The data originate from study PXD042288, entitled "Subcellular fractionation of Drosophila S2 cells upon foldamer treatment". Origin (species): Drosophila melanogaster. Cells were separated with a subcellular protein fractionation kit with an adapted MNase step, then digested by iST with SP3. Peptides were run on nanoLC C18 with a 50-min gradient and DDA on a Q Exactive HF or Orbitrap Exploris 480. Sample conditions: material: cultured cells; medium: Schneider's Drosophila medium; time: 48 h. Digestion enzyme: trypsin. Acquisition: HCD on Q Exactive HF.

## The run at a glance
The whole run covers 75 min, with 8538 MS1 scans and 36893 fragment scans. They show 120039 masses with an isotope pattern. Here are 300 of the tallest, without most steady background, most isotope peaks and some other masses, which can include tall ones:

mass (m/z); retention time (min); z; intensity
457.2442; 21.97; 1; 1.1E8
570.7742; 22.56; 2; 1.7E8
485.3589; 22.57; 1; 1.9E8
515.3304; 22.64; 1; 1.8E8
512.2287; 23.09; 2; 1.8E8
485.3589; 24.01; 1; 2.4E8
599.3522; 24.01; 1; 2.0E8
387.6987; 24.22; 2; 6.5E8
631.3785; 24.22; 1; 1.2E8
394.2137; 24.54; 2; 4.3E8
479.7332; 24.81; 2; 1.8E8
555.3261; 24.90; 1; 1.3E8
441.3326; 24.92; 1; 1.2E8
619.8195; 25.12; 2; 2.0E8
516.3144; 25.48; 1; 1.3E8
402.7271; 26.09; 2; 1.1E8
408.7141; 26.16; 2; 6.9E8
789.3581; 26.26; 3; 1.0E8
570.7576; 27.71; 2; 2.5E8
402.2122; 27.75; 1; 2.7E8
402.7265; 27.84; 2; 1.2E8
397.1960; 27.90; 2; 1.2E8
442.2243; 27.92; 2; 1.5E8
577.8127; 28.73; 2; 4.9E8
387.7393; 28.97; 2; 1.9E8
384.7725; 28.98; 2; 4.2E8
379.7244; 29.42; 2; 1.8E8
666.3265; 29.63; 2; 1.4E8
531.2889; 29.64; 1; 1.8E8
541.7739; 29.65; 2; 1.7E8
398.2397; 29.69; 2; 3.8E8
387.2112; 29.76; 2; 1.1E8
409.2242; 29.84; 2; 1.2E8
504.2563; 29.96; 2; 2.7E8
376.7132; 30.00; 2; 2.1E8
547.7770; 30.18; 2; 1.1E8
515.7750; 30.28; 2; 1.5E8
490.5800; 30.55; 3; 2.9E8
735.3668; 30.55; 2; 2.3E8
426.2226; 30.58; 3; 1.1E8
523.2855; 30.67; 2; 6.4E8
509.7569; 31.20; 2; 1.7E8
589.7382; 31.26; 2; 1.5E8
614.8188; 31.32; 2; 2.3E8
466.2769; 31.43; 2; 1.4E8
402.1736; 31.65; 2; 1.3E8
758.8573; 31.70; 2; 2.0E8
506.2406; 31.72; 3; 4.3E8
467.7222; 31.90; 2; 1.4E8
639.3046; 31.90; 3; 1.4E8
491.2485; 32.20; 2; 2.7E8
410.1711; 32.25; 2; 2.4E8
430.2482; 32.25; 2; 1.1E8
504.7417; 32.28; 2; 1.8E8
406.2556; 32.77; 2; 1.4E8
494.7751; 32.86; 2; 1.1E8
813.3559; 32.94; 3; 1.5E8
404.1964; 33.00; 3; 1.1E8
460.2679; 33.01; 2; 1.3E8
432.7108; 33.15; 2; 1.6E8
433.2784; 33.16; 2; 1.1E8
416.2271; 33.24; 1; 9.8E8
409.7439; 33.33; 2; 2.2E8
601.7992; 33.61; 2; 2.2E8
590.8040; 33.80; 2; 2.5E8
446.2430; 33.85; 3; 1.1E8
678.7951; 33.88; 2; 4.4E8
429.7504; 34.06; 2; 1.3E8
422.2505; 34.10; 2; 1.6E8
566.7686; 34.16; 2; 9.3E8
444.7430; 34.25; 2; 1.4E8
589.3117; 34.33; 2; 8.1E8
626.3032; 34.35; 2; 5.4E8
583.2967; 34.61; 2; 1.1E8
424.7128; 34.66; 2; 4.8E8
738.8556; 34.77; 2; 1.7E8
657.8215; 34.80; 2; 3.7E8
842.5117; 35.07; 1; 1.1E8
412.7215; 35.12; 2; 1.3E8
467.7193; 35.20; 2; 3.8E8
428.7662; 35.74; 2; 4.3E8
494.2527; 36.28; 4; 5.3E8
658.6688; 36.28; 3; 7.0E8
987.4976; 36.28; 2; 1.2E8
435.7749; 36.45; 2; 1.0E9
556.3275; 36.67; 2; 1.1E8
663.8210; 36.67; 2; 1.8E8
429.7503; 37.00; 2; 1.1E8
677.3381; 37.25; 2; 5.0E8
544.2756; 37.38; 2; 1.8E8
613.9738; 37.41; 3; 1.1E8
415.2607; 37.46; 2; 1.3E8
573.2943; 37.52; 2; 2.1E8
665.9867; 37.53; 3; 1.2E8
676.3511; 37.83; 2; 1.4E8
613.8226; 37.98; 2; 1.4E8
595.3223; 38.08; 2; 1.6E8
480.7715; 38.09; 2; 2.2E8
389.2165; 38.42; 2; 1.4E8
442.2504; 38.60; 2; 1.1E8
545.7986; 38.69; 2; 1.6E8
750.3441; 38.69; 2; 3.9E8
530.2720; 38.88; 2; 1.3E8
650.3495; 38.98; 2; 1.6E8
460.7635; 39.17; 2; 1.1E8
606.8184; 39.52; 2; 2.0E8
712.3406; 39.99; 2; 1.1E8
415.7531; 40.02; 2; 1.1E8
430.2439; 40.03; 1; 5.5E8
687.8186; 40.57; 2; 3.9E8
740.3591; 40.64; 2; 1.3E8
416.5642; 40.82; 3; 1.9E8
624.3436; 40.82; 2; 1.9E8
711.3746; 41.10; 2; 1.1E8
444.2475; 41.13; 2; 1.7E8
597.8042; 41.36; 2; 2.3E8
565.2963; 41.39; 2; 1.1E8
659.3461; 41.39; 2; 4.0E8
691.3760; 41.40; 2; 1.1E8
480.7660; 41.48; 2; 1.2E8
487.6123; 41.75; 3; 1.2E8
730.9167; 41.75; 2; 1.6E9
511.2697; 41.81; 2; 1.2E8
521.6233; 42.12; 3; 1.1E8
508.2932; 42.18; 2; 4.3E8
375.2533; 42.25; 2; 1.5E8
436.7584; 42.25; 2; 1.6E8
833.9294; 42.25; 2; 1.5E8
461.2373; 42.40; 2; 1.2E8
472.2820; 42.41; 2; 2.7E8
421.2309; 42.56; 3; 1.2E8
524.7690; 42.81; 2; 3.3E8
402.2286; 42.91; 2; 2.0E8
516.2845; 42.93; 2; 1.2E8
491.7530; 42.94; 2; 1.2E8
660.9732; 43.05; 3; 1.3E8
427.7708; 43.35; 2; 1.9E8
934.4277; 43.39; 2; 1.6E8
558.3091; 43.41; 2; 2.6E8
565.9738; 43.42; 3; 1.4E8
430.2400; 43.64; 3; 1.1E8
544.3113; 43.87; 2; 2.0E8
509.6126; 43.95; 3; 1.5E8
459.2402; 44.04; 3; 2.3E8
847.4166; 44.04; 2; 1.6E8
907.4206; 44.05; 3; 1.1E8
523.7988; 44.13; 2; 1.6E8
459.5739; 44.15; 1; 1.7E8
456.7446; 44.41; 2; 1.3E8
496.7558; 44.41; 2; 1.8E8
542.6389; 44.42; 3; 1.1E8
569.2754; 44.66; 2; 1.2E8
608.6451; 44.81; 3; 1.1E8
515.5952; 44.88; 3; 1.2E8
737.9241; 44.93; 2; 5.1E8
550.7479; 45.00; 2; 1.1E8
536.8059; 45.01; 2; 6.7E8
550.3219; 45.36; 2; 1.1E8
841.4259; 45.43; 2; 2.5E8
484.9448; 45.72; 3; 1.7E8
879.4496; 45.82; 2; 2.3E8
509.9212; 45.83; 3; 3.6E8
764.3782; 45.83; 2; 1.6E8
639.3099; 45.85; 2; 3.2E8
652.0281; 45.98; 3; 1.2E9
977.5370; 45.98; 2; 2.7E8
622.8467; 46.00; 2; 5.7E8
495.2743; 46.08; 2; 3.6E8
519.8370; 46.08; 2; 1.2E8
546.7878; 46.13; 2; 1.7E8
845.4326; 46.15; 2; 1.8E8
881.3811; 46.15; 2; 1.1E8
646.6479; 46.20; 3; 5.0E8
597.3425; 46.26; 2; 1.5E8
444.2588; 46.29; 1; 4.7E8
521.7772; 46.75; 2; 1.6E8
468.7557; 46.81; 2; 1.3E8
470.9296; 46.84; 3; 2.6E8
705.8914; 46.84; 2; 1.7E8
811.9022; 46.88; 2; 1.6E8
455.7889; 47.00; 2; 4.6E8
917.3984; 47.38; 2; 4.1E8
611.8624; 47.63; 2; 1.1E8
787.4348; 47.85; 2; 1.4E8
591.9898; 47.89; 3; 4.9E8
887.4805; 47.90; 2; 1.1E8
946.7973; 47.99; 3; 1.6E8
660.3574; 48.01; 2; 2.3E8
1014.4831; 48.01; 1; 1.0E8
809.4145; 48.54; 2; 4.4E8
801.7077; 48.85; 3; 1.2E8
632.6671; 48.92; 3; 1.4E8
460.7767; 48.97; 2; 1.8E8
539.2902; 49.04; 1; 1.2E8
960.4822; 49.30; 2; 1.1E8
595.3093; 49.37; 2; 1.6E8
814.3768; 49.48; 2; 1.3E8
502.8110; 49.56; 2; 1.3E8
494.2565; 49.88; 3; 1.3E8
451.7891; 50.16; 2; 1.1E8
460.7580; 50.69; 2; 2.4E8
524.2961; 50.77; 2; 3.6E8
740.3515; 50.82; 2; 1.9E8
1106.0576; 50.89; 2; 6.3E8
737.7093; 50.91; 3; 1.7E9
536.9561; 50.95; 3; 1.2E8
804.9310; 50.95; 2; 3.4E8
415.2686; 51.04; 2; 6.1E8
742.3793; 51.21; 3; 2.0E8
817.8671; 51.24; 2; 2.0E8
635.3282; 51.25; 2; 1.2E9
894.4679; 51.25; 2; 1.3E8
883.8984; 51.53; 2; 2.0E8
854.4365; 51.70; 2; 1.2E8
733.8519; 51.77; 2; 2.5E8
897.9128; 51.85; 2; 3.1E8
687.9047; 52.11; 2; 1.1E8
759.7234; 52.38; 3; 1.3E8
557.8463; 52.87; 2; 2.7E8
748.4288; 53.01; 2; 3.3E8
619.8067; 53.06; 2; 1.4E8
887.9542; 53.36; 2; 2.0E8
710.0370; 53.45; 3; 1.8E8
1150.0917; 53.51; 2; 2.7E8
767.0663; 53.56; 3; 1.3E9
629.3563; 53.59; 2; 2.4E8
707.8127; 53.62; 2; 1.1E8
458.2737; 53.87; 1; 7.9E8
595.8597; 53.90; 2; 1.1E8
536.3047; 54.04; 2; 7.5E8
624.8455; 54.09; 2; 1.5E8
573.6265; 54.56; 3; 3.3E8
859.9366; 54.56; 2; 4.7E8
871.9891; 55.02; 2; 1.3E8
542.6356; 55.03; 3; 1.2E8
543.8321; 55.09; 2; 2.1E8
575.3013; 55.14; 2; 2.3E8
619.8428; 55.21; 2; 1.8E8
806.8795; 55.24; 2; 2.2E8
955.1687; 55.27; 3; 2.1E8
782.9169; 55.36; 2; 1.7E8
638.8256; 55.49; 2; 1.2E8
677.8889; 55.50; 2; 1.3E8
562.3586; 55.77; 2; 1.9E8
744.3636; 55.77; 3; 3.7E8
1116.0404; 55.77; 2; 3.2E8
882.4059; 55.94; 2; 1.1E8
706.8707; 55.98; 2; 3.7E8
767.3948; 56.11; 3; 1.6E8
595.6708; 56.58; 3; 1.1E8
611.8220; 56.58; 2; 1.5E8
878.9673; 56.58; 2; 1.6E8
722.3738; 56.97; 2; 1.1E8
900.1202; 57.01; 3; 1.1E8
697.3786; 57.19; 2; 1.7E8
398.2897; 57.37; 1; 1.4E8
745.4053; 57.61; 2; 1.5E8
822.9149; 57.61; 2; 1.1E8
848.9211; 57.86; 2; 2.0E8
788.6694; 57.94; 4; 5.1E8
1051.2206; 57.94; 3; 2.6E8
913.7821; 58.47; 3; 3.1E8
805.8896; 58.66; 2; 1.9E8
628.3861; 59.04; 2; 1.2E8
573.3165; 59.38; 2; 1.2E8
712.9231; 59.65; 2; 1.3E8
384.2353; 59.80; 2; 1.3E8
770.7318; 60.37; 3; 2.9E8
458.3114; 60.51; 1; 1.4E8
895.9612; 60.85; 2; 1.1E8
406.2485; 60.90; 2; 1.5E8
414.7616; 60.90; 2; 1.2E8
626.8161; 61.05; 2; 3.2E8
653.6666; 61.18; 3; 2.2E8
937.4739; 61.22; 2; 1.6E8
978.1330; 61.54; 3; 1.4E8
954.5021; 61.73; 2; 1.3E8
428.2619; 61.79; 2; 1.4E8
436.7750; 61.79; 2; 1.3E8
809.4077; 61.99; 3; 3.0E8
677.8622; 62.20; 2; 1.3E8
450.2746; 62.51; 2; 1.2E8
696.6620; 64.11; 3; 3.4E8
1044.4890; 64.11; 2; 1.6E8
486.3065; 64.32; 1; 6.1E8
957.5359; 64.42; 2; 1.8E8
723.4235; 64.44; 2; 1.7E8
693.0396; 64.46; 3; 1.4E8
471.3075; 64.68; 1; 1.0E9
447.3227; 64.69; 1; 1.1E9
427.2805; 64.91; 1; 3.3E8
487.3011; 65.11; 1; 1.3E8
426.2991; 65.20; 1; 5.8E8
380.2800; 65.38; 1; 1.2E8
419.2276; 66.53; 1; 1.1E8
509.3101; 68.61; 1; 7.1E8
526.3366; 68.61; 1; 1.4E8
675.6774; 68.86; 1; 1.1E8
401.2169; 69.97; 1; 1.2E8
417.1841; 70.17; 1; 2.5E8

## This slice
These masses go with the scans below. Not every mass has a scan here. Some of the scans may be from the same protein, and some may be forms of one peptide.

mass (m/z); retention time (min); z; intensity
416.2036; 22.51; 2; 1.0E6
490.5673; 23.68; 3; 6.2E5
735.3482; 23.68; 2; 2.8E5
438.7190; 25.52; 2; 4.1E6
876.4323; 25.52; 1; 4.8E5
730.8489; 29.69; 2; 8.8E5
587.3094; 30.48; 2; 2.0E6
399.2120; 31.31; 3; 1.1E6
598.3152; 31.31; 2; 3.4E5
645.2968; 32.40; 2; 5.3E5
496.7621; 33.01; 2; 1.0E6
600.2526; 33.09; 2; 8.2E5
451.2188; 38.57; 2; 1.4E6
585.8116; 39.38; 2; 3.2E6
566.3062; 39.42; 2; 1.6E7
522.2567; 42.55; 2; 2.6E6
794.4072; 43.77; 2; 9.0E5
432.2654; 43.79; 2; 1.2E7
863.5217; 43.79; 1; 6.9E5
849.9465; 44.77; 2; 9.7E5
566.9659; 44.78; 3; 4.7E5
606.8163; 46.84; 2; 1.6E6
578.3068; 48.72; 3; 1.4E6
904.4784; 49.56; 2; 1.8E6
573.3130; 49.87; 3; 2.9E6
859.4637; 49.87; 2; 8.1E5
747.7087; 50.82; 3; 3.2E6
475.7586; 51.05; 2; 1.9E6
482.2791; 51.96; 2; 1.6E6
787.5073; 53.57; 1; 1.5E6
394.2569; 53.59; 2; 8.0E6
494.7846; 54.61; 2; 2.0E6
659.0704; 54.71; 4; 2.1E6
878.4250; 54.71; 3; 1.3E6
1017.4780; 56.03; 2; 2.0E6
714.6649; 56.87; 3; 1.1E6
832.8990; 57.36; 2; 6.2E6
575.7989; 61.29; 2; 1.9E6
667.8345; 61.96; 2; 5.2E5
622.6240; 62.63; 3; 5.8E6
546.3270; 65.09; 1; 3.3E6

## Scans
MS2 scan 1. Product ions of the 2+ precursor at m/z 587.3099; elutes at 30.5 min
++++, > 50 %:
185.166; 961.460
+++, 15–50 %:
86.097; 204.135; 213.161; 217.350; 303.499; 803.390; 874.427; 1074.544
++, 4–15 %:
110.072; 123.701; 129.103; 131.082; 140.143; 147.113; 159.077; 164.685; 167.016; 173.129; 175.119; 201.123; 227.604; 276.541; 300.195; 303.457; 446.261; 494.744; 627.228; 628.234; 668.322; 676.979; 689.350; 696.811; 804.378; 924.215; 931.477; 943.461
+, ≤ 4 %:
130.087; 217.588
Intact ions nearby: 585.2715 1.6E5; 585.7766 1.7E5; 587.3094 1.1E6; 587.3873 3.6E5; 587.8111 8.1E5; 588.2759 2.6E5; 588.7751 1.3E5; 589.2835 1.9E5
Candidate: VLSANNEEIGK
Assignment confidence: confident
Fragment annotation:
mz,ion
961.460,y9
185.166,a2
86.097,imm L/I
213.161,b2
803.390,y7
204.135,y2
1074.544,y10
874.427,y8
689.350,y6
147.113,y1
446.261,y4
300.195,b3
131.082,internal SA-CO
173.129,internal LS-CO
159.077,internal SA
201.123,internal LS
129.103,y1-H2O
130.087,y1-NH3

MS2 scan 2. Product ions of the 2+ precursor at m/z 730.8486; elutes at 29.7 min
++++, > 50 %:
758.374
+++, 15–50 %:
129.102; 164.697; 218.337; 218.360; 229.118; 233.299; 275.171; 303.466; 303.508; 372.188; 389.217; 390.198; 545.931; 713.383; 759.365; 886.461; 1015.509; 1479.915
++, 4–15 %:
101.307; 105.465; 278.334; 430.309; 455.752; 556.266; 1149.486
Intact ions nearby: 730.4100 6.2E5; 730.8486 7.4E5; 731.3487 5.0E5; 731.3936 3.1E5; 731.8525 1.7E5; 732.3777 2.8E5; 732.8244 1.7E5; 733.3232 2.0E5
Candidate: [Acetyl]-SSTQEKPEELDR
Assignment confidence: probable
Fragment annotation:
mz,ion
758.374,y6
886.461,y7
1015.509,y8

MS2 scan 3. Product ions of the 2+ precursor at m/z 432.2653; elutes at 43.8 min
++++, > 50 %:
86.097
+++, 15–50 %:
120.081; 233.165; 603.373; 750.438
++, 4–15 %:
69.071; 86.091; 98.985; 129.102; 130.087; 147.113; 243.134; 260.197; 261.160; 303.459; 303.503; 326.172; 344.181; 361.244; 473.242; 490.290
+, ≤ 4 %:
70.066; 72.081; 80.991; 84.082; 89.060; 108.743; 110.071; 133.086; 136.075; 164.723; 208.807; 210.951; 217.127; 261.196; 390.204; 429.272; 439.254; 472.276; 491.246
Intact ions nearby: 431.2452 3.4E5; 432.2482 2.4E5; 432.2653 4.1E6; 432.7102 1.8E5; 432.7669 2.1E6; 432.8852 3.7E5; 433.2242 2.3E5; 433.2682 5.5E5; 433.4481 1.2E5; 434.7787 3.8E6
Candidate: IFIETIK
Assignment confidence: confident
Fragment annotation:
mz,ion
86.097,imm L/I
233.165,a2
603.373,y5
120.081,imm F
750.438,y6
147.113,y1
261.160,b2
361.244,y3
344.181,internal IET
490.290,y4
260.197,y2
129.102,y1-H2O
130.087,y1-NH3
326.172,internal IET-H2O
243.134,internal IE
84.082,imm K-NH3
472.276,y4-H2O
390.204,internal FIE

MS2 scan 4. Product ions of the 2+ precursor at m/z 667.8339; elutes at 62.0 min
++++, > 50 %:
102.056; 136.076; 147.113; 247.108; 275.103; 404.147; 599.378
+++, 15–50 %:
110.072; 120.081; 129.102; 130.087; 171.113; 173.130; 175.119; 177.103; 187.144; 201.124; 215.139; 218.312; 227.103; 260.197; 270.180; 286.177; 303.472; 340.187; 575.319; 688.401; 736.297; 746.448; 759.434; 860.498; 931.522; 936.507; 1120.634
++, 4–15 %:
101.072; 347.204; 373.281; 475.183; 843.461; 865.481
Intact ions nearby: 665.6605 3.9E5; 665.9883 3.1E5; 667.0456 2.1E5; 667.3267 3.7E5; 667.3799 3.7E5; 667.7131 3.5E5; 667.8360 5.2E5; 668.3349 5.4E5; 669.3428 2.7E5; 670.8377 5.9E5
Candidate: [Gln->pyro-Glu]-QYEANFPELLK
Assignment confidence: confident
Fragment annotation:
mz,ion
599.378,y5
247.108,a2
136.076,imm Y
102.056,imm E
275.103,b2
147.113,y1
404.147,b3
860.498,y7
120.081,imm F
746.448,y6
340.187,internal PEL
129.102,y1-H2O
260.197,y2
931.522,y8
736.297,b6
130.087,y1-NH3
227.103,internal PE
475.183,b4
373.281,y3
101.072,imm Q
843.461,y7-NH3

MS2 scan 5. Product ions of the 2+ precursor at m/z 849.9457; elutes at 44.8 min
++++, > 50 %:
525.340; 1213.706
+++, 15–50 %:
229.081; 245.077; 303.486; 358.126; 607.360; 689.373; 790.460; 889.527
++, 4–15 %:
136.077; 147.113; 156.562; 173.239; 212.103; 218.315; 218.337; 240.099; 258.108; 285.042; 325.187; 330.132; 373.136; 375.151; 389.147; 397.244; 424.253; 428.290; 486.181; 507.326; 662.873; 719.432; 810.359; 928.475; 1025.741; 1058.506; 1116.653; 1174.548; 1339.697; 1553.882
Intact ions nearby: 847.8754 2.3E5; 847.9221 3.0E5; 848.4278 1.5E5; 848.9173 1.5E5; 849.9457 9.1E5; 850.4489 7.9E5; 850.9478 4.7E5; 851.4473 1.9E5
Candidate: [Acetyl]-ADEQPNLVAGHPPALK
Assignment confidence: confident
Fragment annotation:
mz,ion
1213.706,y12
525.340,y5
245.077,internal DE
790.460,y8
607.360,y12++
358.126,b3
889.527,y9
229.081,b2
212.103,internal PN
373.136,internal DEQ
810.359,b7
240.099,internal EQ-H2O
325.187,internal PNL
719.432,y7
428.290,y4
1116.653,y11
147.113,y1
424.253,internal PNLV
330.132,a3
258.108,internal EQ
486.181,b4
1174.548,b11
662.873,y13-NH3++

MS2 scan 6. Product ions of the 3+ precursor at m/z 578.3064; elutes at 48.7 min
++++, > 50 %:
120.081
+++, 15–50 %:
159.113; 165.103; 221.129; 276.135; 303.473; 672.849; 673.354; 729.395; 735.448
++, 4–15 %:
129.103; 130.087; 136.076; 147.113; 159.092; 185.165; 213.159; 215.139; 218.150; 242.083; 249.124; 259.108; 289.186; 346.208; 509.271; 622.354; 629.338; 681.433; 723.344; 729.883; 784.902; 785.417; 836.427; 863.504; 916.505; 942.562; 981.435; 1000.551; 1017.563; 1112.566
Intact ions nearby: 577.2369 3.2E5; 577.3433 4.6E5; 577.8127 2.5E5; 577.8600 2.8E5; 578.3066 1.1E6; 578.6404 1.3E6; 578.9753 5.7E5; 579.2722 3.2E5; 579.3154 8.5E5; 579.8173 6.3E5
Candidate: FQLSGAEHQLLYGAAK
Assignment confidence: confident
Fragment annotation:
mz,ion
120.081,imm F
276.135,b2
729.395,y14++
673.354,y13++ 13C
735.448,y7
672.849,y13++
147.113,y1
509.271,y5
129.103,y1-H2O
259.108,b2-NH3
1000.551,y9
981.435,b9-NH3
218.150,y2
130.087,y1-NH3
622.354,y6
784.902,b15-H2O++
863.504,y8
136.076,imm Y
629.338,y12++
346.208,y4
289.186,y3
1112.566,y10-NH3

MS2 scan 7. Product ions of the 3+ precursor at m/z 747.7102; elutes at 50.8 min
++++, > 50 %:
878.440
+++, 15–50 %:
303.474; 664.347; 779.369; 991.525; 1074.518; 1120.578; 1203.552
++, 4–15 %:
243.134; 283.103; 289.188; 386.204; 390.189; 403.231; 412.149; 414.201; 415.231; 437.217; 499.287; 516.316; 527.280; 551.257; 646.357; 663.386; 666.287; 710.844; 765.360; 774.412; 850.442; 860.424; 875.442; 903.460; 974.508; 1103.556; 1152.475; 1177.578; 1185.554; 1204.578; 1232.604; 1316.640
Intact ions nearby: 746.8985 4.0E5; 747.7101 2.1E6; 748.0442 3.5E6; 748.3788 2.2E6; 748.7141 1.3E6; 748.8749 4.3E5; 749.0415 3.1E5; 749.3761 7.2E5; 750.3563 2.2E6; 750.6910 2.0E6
Candidate: no peptide assigned

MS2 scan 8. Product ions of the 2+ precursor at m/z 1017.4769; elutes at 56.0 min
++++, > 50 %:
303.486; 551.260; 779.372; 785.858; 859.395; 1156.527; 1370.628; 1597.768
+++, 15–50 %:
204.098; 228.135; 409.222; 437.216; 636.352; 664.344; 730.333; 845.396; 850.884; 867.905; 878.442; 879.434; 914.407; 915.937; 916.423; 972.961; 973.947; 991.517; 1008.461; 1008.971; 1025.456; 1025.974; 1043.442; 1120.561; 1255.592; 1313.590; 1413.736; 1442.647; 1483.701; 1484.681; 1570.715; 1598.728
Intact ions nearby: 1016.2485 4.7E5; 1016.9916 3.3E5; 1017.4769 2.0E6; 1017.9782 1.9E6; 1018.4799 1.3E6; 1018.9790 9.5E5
Candidate: none found

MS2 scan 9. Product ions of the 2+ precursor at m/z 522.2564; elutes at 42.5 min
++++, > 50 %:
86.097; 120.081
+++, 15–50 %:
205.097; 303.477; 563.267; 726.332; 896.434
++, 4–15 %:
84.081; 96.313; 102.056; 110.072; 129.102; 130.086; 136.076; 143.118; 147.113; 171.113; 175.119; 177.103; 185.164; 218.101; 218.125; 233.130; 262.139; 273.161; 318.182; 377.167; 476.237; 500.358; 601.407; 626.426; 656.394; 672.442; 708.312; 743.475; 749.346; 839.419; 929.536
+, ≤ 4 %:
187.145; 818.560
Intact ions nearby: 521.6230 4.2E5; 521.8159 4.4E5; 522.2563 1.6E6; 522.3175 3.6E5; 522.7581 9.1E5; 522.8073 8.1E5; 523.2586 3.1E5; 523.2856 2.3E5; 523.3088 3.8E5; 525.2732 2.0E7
Candidate: FGIYSVDDK
Assignment confidence: confident
Fragment annotation:
mz,ion
86.097,imm L/I
120.081,imm F
726.332,y6
563.267,y5
896.434,y8
205.097,b2
377.167,y3
143.118,internal GI-CO
171.113,internal GI
147.113,y1
136.076,imm Y
262.139,y2
177.103,a2
130.086,y1-NH3
84.081,imm K-NH3
129.102,y1-H2O
476.237,y4
318.182,b3
839.419,y7

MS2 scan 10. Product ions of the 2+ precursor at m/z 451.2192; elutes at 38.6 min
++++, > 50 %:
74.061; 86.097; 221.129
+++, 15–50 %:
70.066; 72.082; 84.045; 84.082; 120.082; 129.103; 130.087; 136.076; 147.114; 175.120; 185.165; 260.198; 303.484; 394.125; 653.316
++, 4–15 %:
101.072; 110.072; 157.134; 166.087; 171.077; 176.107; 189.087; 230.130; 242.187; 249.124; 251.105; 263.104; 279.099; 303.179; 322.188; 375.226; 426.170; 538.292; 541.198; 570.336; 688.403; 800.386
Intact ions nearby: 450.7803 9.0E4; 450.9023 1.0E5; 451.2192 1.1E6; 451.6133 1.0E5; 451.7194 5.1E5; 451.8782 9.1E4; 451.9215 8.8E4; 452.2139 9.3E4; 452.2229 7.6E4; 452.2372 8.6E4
Candidate: TFDYDIK
Assignment confidence: confident
Fragment annotation:
mz,ion
221.129,a2
86.097,imm L/I
74.061,a1
260.198,y2
394.125,internal DYD
120.082,imm F
147.114,y1
653.316,y5
129.103,y1-H2O
136.076,imm Y
84.082,imm K-NH3
130.087,y1-NH3
800.386,y6
279.099,internal DY
375.226,y3
538.292,y4
249.124,b2
541.198,internal FDYD
263.104,internal FD
426.170,internal FDY
251.105,internal DY-CO
242.187,y2-H2O

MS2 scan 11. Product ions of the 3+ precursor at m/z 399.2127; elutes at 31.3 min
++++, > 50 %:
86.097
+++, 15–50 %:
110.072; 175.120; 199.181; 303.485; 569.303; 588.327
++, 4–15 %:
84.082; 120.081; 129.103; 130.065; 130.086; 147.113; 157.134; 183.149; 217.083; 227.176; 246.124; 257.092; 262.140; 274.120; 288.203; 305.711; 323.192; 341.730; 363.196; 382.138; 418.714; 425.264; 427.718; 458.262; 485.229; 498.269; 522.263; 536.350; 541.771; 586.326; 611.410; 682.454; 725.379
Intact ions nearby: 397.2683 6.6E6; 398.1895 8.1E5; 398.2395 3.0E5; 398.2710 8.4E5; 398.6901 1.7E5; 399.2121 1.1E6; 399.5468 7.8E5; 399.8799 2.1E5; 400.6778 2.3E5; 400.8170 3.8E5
Candidate: LDIELHYHR
Assignment confidence: probable
Other possibilities: LIDELHYHR (unlikely)
Fragment annotation (top candidate):
mz,ion
86.097,imm L/I
110.072,imm H
175.120,y1
541.771,y8++
363.196,y5++
725.379,y5
418.714,y6-H2O++
427.718,y6++

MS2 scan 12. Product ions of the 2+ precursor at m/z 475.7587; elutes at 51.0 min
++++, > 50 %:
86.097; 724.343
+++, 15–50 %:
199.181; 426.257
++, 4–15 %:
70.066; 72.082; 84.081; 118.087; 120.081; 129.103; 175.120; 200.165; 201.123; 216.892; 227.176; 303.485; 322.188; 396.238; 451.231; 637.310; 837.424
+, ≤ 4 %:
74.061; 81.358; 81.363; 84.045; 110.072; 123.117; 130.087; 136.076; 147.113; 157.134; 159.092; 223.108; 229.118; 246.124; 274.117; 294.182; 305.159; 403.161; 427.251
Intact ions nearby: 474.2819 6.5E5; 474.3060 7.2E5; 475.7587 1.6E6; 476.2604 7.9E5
Candidate: ILSWEFR
Assignment confidence: confident
Fragment annotation:
mz,ion
86.097,imm L/I
724.343,y5
199.181,a2
837.424,y6
322.188,y2
227.176,b2
120.081,imm F
637.310,y4
175.120,y1
451.231,y3
201.123,internal LS
246.124,internal SW-CO
274.117,internal SW
84.045,imm E-H2O
305.159,y2-NH3
159.092,imm W
403.161,internal SWE

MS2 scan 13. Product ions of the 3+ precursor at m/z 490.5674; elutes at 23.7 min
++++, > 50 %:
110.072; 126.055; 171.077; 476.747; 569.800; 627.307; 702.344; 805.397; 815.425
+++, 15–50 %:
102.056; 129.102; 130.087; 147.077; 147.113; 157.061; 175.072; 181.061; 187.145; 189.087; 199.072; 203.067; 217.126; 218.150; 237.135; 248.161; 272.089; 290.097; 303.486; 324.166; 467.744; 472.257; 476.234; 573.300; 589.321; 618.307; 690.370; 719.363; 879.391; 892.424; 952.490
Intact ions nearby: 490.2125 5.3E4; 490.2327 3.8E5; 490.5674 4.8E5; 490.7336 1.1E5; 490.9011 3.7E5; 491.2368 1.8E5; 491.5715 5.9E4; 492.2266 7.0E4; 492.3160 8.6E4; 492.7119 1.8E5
Candidate: ESDSVHIETSHTK
Assignment confidence: confident
Fragment annotation:
mz,ion
476.747,y8++
110.072,imm H
815.425,y7
702.344,y6
627.307,y11++
569.800,y10++
199.072,b2-H2O
102.056,a1
573.300,y5
147.113,y1
618.307,y11-H2O++
248.161,y2
129.102,y1-H2O
952.490,y8
467.744,y8-H2O++
237.135,internal VH
879.391,b8-H2O
203.067,internal SD
130.087,y1-NH3
189.087,a2
472.257,y4
324.166,internal SVH
Likely also present: SSDTIEEAK (2+, m/z 490.23): b2 175.072, y2 218.150, b3 290.097, y4 476.234, y5 589.321, y6 690.370, y7 805.397, y8 892.424

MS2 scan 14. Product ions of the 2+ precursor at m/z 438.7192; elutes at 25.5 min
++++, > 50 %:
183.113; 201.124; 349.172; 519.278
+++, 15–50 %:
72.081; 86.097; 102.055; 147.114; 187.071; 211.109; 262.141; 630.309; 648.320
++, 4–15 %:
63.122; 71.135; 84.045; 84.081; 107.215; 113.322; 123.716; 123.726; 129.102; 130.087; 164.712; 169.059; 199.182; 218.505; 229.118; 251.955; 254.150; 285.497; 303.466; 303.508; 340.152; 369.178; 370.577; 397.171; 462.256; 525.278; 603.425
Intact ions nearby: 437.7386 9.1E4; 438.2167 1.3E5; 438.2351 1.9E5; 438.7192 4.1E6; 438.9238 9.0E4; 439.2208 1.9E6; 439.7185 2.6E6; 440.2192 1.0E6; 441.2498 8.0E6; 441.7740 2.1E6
Candidate: EVEGISDK
Assignment confidence: confident
Fragment annotation:
mz,ion
349.172,y3
201.124,a2
519.278,y5
86.097,imm L/I
648.320,y6
102.055,a1
211.109,b2-H2O
147.114,y1
262.141,y2
72.081,imm V
630.309,y6-H2O
187.071,internal EG
129.102,y1-H2O
84.045,imm E-H2O
462.256,y4
397.171,b4-H2O
84.081,imm K-NH3
340.152,b3-H2O
229.118,b2
130.087,y1-NH3
169.059,internal EG-H2O

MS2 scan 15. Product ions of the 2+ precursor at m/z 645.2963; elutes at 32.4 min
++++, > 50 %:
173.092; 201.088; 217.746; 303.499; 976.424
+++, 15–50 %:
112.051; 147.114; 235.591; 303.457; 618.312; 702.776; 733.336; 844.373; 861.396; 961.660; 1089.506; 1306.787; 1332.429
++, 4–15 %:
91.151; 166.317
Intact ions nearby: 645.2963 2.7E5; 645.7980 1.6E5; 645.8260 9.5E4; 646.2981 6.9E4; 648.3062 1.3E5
Candidate: AELDQDDDQLK
Assignment confidence: confident
Fragment annotation:
mz,ion
201.088,b2
976.424,y8
173.092,a2
861.396,y7
844.373,y7-NH3
1089.506,y9
733.336,y6
618.312,y5
147.114,y1

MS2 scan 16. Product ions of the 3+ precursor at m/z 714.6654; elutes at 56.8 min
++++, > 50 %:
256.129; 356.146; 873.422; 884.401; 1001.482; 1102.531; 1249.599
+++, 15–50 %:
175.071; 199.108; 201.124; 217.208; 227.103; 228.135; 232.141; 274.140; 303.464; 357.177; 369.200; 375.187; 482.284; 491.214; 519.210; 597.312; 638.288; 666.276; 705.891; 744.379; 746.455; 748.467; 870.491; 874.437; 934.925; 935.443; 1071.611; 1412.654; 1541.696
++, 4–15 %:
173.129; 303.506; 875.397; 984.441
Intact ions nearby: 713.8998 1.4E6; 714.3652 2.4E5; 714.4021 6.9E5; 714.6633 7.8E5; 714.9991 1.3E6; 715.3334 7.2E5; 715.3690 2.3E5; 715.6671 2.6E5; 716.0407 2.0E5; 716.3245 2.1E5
Candidate: SSVTPEEYFTQEFDLHGR
Assignment confidence: confident
Fragment annotation:
mz,ion
1102.531,y9
1249.599,y10
884.401,y14++
256.129,b3-H2O
1001.482,y8
356.146,internal PEE
873.422,y7
744.379,y6
1412.654,y11
482.284,y4
227.103,internal PE
375.187,b4
597.312,y5
201.124,internal VT
519.210,internal PEEY
232.141,y2
369.200,y3
199.108,internal TP
1541.696,y12
934.925,y15++
175.071,b2
274.140,b3
357.177,b4-H2O
666.276,internal PEEYF
173.129,internal VT-CO
984.441,b17++
875.397,y14-H2O++

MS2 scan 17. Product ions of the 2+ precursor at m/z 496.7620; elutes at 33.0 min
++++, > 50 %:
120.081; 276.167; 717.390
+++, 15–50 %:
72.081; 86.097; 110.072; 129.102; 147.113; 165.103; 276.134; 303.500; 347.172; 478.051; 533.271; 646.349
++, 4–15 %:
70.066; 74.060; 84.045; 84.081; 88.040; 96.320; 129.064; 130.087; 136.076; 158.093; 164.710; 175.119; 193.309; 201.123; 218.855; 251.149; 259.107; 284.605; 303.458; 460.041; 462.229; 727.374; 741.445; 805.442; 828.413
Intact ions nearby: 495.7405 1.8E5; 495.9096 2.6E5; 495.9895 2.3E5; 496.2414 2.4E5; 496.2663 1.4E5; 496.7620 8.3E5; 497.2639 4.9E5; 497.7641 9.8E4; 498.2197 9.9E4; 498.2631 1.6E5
Candidate: FQALAADTR
Assignment confidence: confident
Fragment annotation:
mz,ion
717.390,y7
120.081,imm F
276.167,y2
86.097,imm L/I
276.134,b2
533.271,y5
347.172,b3
646.349,y6
259.107,b2-NH3
462.229,y4
84.045,imm Q-NH3
175.119,y1
88.040,imm D
828.413,y8-NH3
158.093,y1-NH3
74.060,imm T

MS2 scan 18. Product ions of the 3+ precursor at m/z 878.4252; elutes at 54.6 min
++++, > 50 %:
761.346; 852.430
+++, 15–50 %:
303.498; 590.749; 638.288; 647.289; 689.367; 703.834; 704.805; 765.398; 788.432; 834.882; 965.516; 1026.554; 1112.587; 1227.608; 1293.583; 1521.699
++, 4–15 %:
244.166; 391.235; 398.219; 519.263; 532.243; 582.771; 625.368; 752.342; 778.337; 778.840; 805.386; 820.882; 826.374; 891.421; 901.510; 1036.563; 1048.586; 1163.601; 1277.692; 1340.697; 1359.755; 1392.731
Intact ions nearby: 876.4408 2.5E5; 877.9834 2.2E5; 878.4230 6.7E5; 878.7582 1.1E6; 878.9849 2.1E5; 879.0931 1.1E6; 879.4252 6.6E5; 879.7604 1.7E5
Candidate: LPEGRHDEETELDFIYGLM[Oxidation]QPK
Assignment confidence: confident
Fragment annotation:
mz,ion
761.346,b13++
852.430,y7
647.289,b11++
689.367,y6
834.882,b14++
788.432,y7-CH4SO
965.516,y8
1227.608,y10
1112.587,y9
703.834,b12++
638.288,b11-H2O++
1293.583,b11
1521.699,b13
752.342,b13-H2O++
532.243,b9++
891.421,b15++
244.166,y2
625.368,y6-CH4SO
805.386,b7
582.771,b10++
519.263,y4
1340.697,y11
1048.586,y9-CH4SO
826.374,b14-NH3++

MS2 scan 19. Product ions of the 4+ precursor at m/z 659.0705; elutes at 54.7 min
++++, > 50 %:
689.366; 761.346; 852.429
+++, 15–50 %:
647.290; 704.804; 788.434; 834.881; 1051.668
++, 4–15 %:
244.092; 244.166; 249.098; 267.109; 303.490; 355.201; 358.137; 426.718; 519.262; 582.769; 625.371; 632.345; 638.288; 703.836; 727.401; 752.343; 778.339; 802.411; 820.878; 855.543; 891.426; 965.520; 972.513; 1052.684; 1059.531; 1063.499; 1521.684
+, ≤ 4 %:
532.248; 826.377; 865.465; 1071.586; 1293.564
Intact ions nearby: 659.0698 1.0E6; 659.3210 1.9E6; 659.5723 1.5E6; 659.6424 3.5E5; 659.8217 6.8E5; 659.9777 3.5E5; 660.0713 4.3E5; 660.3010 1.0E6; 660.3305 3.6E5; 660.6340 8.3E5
Same neutral mass as scan 18, at another charge and at about the same time. Recurring here: scan 18's b13++, b14++, b15++, y2, y4, y6, y7 and y8.
Candidate: LPEGRHDEETELDFIYGLM[Oxidation]QPK
Assignment confidence: confident
Fragment annotation:
mz,ion
761.346,b13++
852.429,y7
689.366,y6
834.881,b14++
647.290,b11++
788.434,y7-CH4SO
625.371,y6-CH4SO
703.836,b12++
426.718,y7++
244.166,y2
752.343,b13-H2O++
891.426,b15++
632.345,y5
1521.684,b13
519.262,y4
638.288,b11-H2O++
582.769,b10++
965.520,y8
355.201,y3-NH3
532.248,b9++
1293.564,b11

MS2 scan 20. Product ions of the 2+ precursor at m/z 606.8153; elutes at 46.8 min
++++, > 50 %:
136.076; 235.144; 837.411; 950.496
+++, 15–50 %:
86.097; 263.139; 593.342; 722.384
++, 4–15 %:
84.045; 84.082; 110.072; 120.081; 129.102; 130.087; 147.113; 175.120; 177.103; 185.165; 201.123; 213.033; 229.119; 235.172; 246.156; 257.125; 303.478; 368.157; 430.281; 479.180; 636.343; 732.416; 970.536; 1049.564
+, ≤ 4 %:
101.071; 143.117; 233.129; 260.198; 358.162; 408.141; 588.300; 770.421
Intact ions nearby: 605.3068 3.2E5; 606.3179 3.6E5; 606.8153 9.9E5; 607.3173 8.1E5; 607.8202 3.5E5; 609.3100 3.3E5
Candidate: YVIDEYAIAR
Assignment confidence: confident
Fragment annotation:
mz,ion
950.496,y8
235.144,a2
837.411,y7
136.076,imm Y
86.097,imm L/I
263.139,b2
722.384,y6
593.342,y5
175.120,y1
430.281,y4
1049.564,y9
84.045,imm E-H2O
229.119,internal ID
479.180,internal DEYA
201.123,internal ID-CO
246.156,y2
358.162,internal IDE
408.141,internal DEY

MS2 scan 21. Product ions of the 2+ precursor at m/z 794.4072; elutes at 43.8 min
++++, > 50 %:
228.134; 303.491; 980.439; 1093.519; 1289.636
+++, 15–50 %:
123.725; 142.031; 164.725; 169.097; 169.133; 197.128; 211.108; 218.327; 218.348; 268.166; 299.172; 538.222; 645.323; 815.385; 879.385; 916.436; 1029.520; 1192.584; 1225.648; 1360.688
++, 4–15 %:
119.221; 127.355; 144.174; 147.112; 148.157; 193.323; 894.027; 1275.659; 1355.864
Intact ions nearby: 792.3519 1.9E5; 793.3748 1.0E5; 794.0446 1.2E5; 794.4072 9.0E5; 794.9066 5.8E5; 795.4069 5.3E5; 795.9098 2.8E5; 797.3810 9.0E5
Candidate: LNAPVITNNIEM[Oxidation]DK
Assignment confidence: confident
Fragment annotation:
mz,ion
1093.519,y9
228.134,b2
980.439,y8
1289.636,y11
197.128,internal PV
169.133,internal PV-CO
645.323,y11++
299.172,b3
1225.648,y11-CH4SO
916.436,y8-CH4SO
1192.584,y10
1029.520,y9-CH4SO
169.097,internal AP
879.385,y7
538.222,y4
1360.688,y12
268.166,internal APV
815.385,y7-CH4SO
211.108,b2-NH3
147.112,y1

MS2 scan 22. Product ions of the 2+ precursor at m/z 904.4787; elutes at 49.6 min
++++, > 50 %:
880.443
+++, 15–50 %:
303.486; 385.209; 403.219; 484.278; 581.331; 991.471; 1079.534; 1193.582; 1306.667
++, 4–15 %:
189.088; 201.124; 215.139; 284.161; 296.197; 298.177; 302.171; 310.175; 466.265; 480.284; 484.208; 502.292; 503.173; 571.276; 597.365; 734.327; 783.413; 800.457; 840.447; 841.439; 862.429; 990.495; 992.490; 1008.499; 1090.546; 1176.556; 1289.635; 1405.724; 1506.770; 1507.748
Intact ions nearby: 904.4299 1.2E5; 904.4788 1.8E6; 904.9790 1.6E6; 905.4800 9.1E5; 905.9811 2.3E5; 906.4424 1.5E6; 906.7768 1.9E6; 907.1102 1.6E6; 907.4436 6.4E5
Candidate: STLTVLNAQPSDTGLYK
Assignment confidence: confident
Fragment annotation:
mz,ion
880.443,y8
1193.582,y11
1306.667,y12
385.209,b4-H2O
484.278,b5-H2O
1079.534,y10
991.471,y9-NH3
581.331,y5
403.219,b4
1405.724,y13
1008.499,y9
284.161,b3-H2O
800.457,b8
990.495,y9-H2O
480.284,y4
1176.556,y11-NH3
1506.770,y14
310.175,y2
1289.635,y12-NH3
189.088,b2
201.124,internal TV
862.429,y8-H2O
502.292,b5
571.276,internal PSDTGL
215.139,internal TL
783.413,b8-NH3
597.365,b6-H2O
302.171,b3

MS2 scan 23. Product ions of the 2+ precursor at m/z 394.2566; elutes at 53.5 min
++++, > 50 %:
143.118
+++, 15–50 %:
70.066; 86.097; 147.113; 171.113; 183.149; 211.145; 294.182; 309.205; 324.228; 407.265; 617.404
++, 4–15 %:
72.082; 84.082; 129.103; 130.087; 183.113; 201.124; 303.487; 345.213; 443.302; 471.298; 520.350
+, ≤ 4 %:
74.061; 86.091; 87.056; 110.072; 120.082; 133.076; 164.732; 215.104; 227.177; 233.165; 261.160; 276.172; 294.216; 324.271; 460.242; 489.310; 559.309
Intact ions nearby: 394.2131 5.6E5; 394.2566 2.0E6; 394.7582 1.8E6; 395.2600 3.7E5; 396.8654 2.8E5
Candidate: GLPLLFK
Assignment confidence: confident
Fragment annotation:
mz,ion
143.118,a2
86.097,imm L/I
70.066,imm P
309.205,y5++
211.145,internal LP
324.228,internal LPL
407.265,y3
294.182,y2
617.404,y5
183.149,internal LP-CO
171.113,b2
147.113,y1
520.350,y4
129.103,y1-H2O
84.082,imm K-NH3
130.087,y1-NH3
471.298,internal PLLF
120.082,imm F
276.172,y2-H2O
233.165,internal LF-CO
261.160,internal LF
227.177,internal LL

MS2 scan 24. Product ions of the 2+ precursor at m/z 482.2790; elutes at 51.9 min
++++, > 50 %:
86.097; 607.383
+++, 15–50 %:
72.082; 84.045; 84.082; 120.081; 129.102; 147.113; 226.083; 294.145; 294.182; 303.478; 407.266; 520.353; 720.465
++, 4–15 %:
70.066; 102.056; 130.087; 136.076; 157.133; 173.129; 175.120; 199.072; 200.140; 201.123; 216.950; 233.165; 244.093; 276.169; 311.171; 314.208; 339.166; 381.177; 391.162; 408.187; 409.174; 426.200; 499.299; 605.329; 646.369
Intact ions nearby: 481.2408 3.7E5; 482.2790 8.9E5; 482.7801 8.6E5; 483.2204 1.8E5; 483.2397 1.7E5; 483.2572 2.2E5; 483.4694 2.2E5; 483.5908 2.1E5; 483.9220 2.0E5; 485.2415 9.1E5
Candidate: ENLSLLFK
Assignment confidence: confident
Fragment annotation:
mz,ion
86.097,imm L/I
607.383,y5
294.182,y2
147.113,y1
407.266,y3
120.081,imm F
520.353,y4
84.045,imm E-H2O
226.083,b2-H2O
720.465,y6
129.102,y1-H2O
84.082,imm K-NH3
130.087,y1-NH3
314.208,internal LSL
201.123,internal LS
102.056,a1
244.093,b2
173.129,internal LS-CO
276.169,y2-H2O
339.166,b3-H2O
426.200,b4-H2O

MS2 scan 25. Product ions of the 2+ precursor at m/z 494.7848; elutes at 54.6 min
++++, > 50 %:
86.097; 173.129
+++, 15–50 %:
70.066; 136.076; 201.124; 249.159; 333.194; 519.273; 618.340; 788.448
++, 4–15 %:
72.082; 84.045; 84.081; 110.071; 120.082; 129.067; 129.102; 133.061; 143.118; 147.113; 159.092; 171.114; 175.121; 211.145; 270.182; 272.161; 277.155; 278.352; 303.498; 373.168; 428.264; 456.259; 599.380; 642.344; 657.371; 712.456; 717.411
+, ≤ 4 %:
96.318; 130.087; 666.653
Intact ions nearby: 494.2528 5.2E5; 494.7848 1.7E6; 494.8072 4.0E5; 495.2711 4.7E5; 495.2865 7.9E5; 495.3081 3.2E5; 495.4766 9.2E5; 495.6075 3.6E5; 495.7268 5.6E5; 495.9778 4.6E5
Candidate: SIAVVWWK
Assignment confidence: confident
Fragment annotation:
mz,ion
173.129,a2
86.097,imm L/I
788.448,y6
201.124,b2
333.194,y2
519.273,y3
618.340,y4
159.092,imm W
72.082,imm V
147.113,y1
270.182,internal AVV
272.161,b3
129.102,y1-H2O
717.411,y5
143.118,internal AV-CO
456.259,internal AVVW
84.081,imm K-NH3
373.168,internal WW
171.114,internal AV
130.087,y1-NH3

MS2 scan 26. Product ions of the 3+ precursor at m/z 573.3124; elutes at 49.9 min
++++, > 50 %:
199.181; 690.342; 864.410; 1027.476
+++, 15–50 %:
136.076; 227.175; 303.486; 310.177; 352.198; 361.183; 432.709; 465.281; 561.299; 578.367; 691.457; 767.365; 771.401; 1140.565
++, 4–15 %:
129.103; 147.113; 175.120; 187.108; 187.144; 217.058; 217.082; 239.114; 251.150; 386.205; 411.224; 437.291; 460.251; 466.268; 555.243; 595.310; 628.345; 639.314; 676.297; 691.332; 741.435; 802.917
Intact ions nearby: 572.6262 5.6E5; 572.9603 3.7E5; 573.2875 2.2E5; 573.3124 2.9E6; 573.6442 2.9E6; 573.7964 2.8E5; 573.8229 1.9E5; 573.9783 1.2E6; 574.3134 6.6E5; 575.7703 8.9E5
Candidate: LLITHLYPGDEGVYK
Assignment confidence: confident
Fragment annotation:
mz,ion
864.410,y8
199.181,a2
1027.476,y9
136.076,imm Y
352.198,internal ITH
767.365,y7
1140.565,y10
432.709,y8++
310.177,y2
465.281,internal LITH
227.175,b2
691.457,b6
578.367,b5
595.310,y5
802.917,y14++
639.314,y11++
251.150,internal HL
147.113,y1
555.243,internal PGDEGV
466.268,y4
239.114,internal TH
129.103,y1-H2O
Likely also present: QIDVETVADR (2+, m/z 573.29): y1 175.120, y3 361.183, y4 460.251, y5 561.299, y6 690.342

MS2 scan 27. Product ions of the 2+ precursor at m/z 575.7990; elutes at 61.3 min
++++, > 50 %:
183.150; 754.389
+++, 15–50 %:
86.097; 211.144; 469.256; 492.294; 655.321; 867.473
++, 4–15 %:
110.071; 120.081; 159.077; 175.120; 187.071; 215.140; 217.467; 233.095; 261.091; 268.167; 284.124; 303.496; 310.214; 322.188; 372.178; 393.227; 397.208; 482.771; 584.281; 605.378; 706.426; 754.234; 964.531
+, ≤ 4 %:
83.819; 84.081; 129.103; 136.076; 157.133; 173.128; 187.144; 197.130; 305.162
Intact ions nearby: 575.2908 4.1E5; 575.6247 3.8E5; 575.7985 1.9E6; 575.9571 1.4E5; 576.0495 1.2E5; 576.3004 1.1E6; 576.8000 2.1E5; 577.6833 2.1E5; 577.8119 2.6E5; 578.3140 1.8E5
Candidate: DAPIVADFFR
Assignment confidence: confident
Fragment annotation:
mz,ion
754.389,y6
183.150,internal PI-CO
655.321,y5
86.097,imm L/I
867.473,y7
211.144,internal PI
469.256,y3
964.531,y8
284.124,b3
584.281,y4
175.120,y1
482.771,y8++
159.077,a2
120.081,imm F
397.208,b4
310.214,internal PIV
322.188,y2
187.071,b2
305.162,y2-NH3

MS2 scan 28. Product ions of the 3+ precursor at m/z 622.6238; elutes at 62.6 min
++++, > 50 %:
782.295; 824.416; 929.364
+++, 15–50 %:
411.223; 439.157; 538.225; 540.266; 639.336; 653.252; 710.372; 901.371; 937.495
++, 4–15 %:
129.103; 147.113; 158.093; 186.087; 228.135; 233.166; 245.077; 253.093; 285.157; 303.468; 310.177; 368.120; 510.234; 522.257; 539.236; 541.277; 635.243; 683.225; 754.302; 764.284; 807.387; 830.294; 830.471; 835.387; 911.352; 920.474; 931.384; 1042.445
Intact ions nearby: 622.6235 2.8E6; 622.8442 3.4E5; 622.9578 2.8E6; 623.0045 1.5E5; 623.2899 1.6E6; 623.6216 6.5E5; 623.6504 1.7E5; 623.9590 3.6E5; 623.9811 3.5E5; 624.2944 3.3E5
Candidate: DHDAVDEFINAVETYK
Assignment confidence: confident
Fragment annotation:
mz,ion
782.295,b7
824.416,y7
929.364,b8
710.372,y6
639.336,y5
653.252,b6
538.225,b5
937.495,y8
540.266,y4
439.157,b4
411.223,y3
901.371,a8
253.093,b2
807.387,y14++
368.120,b3
1042.445,b9
920.474,y8-NH3
310.177,y2
754.302,a7
285.157,internal NAV
147.113,y1
522.257,y4-H2O
911.352,b8-H2O
228.135,internal IN
510.234,a5
764.284,b7-H2O
245.077,internal DE
186.087,internal NA
635.243,b6-H2O
158.093,internal NA-CO
129.103,y1-H2O

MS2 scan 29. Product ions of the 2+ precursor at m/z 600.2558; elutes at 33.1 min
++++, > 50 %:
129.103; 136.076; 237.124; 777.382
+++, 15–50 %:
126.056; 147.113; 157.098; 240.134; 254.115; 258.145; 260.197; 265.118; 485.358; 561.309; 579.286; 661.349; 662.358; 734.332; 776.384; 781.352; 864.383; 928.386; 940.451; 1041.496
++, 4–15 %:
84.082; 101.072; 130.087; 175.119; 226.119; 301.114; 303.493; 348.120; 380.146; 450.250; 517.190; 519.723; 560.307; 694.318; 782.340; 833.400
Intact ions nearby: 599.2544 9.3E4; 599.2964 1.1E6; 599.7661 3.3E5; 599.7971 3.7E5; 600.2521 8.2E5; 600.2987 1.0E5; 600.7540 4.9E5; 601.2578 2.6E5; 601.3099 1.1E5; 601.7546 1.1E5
Candidate: [Acetyl]-TQM[Oxidation]SDEQFR
Assignment confidence: confident
Fragment annotation:
mz,ion
781.352,y6
254.115,b2-H2O
864.383,y7-CH4SO
928.386,y7
579.286,y4
101.072,imm Q
175.119,y1
519.723,y8-H2O++
450.250,y3
694.318,y5
Likely also present: GVTYDTGGADIK (2+, m/z 598.79): y1 147.113, b2 157.098, b3 258.145, y2 260.197, y6 560.307, y7 661.349, y8 776.384

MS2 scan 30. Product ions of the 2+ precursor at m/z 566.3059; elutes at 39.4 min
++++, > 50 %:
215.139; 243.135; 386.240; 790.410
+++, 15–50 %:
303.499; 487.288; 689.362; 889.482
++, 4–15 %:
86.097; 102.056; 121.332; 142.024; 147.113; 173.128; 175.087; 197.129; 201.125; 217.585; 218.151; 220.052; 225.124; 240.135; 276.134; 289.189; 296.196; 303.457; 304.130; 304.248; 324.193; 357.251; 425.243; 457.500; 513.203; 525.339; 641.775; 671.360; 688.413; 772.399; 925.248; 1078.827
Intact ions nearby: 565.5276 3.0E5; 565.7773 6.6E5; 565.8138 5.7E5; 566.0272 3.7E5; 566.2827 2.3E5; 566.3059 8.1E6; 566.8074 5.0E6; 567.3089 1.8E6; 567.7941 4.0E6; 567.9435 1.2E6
Candidate: no confident match

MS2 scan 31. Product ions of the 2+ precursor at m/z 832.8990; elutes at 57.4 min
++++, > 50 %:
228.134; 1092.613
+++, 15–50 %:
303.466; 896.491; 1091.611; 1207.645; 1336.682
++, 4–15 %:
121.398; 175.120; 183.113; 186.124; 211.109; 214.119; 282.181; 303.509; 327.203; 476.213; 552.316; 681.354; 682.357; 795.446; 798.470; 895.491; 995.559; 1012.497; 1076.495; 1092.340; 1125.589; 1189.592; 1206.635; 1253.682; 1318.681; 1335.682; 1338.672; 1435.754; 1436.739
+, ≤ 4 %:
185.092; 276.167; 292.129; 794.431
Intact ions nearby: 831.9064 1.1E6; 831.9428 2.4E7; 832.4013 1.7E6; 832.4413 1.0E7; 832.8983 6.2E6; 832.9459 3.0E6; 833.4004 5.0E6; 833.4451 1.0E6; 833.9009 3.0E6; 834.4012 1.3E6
Candidate: PSYQIYM[Oxidation]EIFETK
Assignment confidence: unlikely
Fragment annotation:
mz,ion
1076.495,y8
1189.592,y9
1012.497,y8-CH4SO
476.213,b4
1125.589,y9-CH4SO
185.092,b2

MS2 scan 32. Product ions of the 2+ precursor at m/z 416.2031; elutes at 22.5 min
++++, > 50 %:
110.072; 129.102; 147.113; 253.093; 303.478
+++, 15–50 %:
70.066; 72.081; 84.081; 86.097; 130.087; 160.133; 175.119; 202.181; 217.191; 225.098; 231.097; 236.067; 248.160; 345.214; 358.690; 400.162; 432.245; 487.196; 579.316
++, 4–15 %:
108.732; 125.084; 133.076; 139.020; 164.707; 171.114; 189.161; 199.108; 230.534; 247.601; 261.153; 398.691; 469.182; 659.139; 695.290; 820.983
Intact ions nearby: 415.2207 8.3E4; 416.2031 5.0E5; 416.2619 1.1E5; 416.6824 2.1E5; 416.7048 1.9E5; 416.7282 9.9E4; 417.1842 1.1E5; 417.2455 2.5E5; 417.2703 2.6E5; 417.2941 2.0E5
Candidate: DHFSPTK
Assignment confidence: confident
Fragment annotation:
mz,ion
253.093,b2
110.072,imm H
129.102,y1-H2O
147.113,y1
130.087,y1-NH3
345.214,y3
579.316,y5
84.081,imm K-NH3
70.066,imm P
400.162,b3
487.196,b4
225.098,a2
432.245,y4
358.690,y6++
248.160,y2
469.182,b4-H2O
171.114,internal PT-CO
199.108,internal PT

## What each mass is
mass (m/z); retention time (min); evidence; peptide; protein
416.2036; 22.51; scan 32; DHFSPTK; Arc2
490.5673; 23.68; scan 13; ESDSVHIETSHTK; Pvr
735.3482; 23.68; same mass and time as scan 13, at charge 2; ESDSVHIETSHTK; Pvr
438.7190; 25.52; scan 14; EVEGISDK; Arc2
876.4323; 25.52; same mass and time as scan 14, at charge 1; EVEGISDK; Arc2
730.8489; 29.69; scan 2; [Acetyl]-SSTQEKPEELDR; Cog6
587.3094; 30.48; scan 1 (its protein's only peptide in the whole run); VLSANNEEIGK; scramb2 (rests on one peptide)
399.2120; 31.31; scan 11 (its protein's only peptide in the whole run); LDIELHYHR; Grl43a (rests on one peptide)
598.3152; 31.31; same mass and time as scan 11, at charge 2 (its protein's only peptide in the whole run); LDIELHYHR; Grl43a (rests on one peptide)
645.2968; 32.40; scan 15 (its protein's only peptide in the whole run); AELDQDDDQLK; Usp16-45 (rests on one peptide)
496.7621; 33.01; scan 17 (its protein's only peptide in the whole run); FQALAADTR; ku80 (rests on one peptide)
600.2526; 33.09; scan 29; [Acetyl]-TQM[Oxidation]SDEQFR; Arc2
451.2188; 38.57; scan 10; TFDYDIK; RE68566p (Q8SYC4)
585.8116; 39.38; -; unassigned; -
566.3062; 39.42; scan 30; unassigned; -
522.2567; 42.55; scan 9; FGIYSVDDK; RE68566p (Q8SYC4)
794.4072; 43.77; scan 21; LNAPVITNNIEM[Oxidation]DK; anon-EST:fe1H12
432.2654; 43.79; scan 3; IFIETIK; Arc2
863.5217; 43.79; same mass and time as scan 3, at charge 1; IFIETIK; Arc2
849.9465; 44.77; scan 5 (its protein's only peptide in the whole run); [Acetyl]-ADEQPNLVAGHPPALK; GEO09647p1 (Q7JRC0) (rests on one peptide)
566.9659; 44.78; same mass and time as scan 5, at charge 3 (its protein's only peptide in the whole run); [Acetyl]-ADEQPNLVAGHPPALK; GEO09647p1 (Q7JRC0) (rests on one peptide)
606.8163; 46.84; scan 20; YVIDEYAIAR; Cog6
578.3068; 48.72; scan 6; FQLSGAEHQLLYGAAK; Cog6
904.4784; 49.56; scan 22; STLTVLNAQPSDTGLYK; Pvr
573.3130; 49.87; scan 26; LLITHLYPGDEGVYK; Pvr
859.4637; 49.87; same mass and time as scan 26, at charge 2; LLITHLYPGDEGVYK; Pvr
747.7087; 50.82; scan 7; unassigned; -
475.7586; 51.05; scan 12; ILSWEFR; RE68566p (Q8SYC4)
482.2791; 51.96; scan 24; ENLSLLFK; Cog6
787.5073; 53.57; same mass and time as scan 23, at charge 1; GLPLLFK; Arc2
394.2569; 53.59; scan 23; GLPLLFK; Arc2
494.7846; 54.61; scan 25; SIAVVWWK; Arc2
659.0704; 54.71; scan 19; LPEGRHDEETELDFIYGLM[Oxidation]QPK; Arc2
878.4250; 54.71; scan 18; LPEGRHDEETELDFIYGLM[Oxidation]QPK; Arc2
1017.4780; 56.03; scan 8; unassigned; -
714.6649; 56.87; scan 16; SSVTPEEYFTQEFDLHGR; anon-EST:fe1H12
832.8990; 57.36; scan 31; PSYQIYM[Oxidation]EIFETK (only a guess); Arc2, if the peptide is right
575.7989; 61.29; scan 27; DAPIVADFFR; Cog6
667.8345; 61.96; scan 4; [Gln->pyro-Glu]-QYEANFPELLK; RE68566p (Q8SYC4)
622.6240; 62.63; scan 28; DHDAVDEFINAVETYK; Arc2
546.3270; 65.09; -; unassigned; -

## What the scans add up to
- Scans 2, 6, 20, 24 and 27: 5 peptides of Conserved oligomeric Golgi complex subunit 6 (Cog6, Q9V564). These scans cover residues 2-13, 139-164, 242-251 and 302-309 of its 630 residues.
- Scans 3, 14, 18, 19, 23, 25, 28, 29 and 32: 8 peptides of Activity-regulated cytoskeleton associated protein 2 (Arc2, Q7JV70). These scans cover residues 2-17, 44-67, 72-86, 104-110 and 144-165 of its 193 residues. Scan 31 may belong here too.
- Scans 4, 9, 10 and 12: 4 peptides of RE68566p (Dmel\CG13893, Q8SYC4). These scans cover residues 176-186 and 307-329 of its 407 residues.
- Scans 13, 22 and 26: 3 peptides of PDGF- and VEGF-receptor related, isoform J (Pvr, E1JHB7). These scans cover residues 396-412, 700-712 and 819-833 of its 1577 residues.
- Scans 16 and 21: 2 peptides of LD31969p (anon-EST:fe1H12, Q7K4M9). These scans cover residues 222-235 and 361-378 of its 637 residues.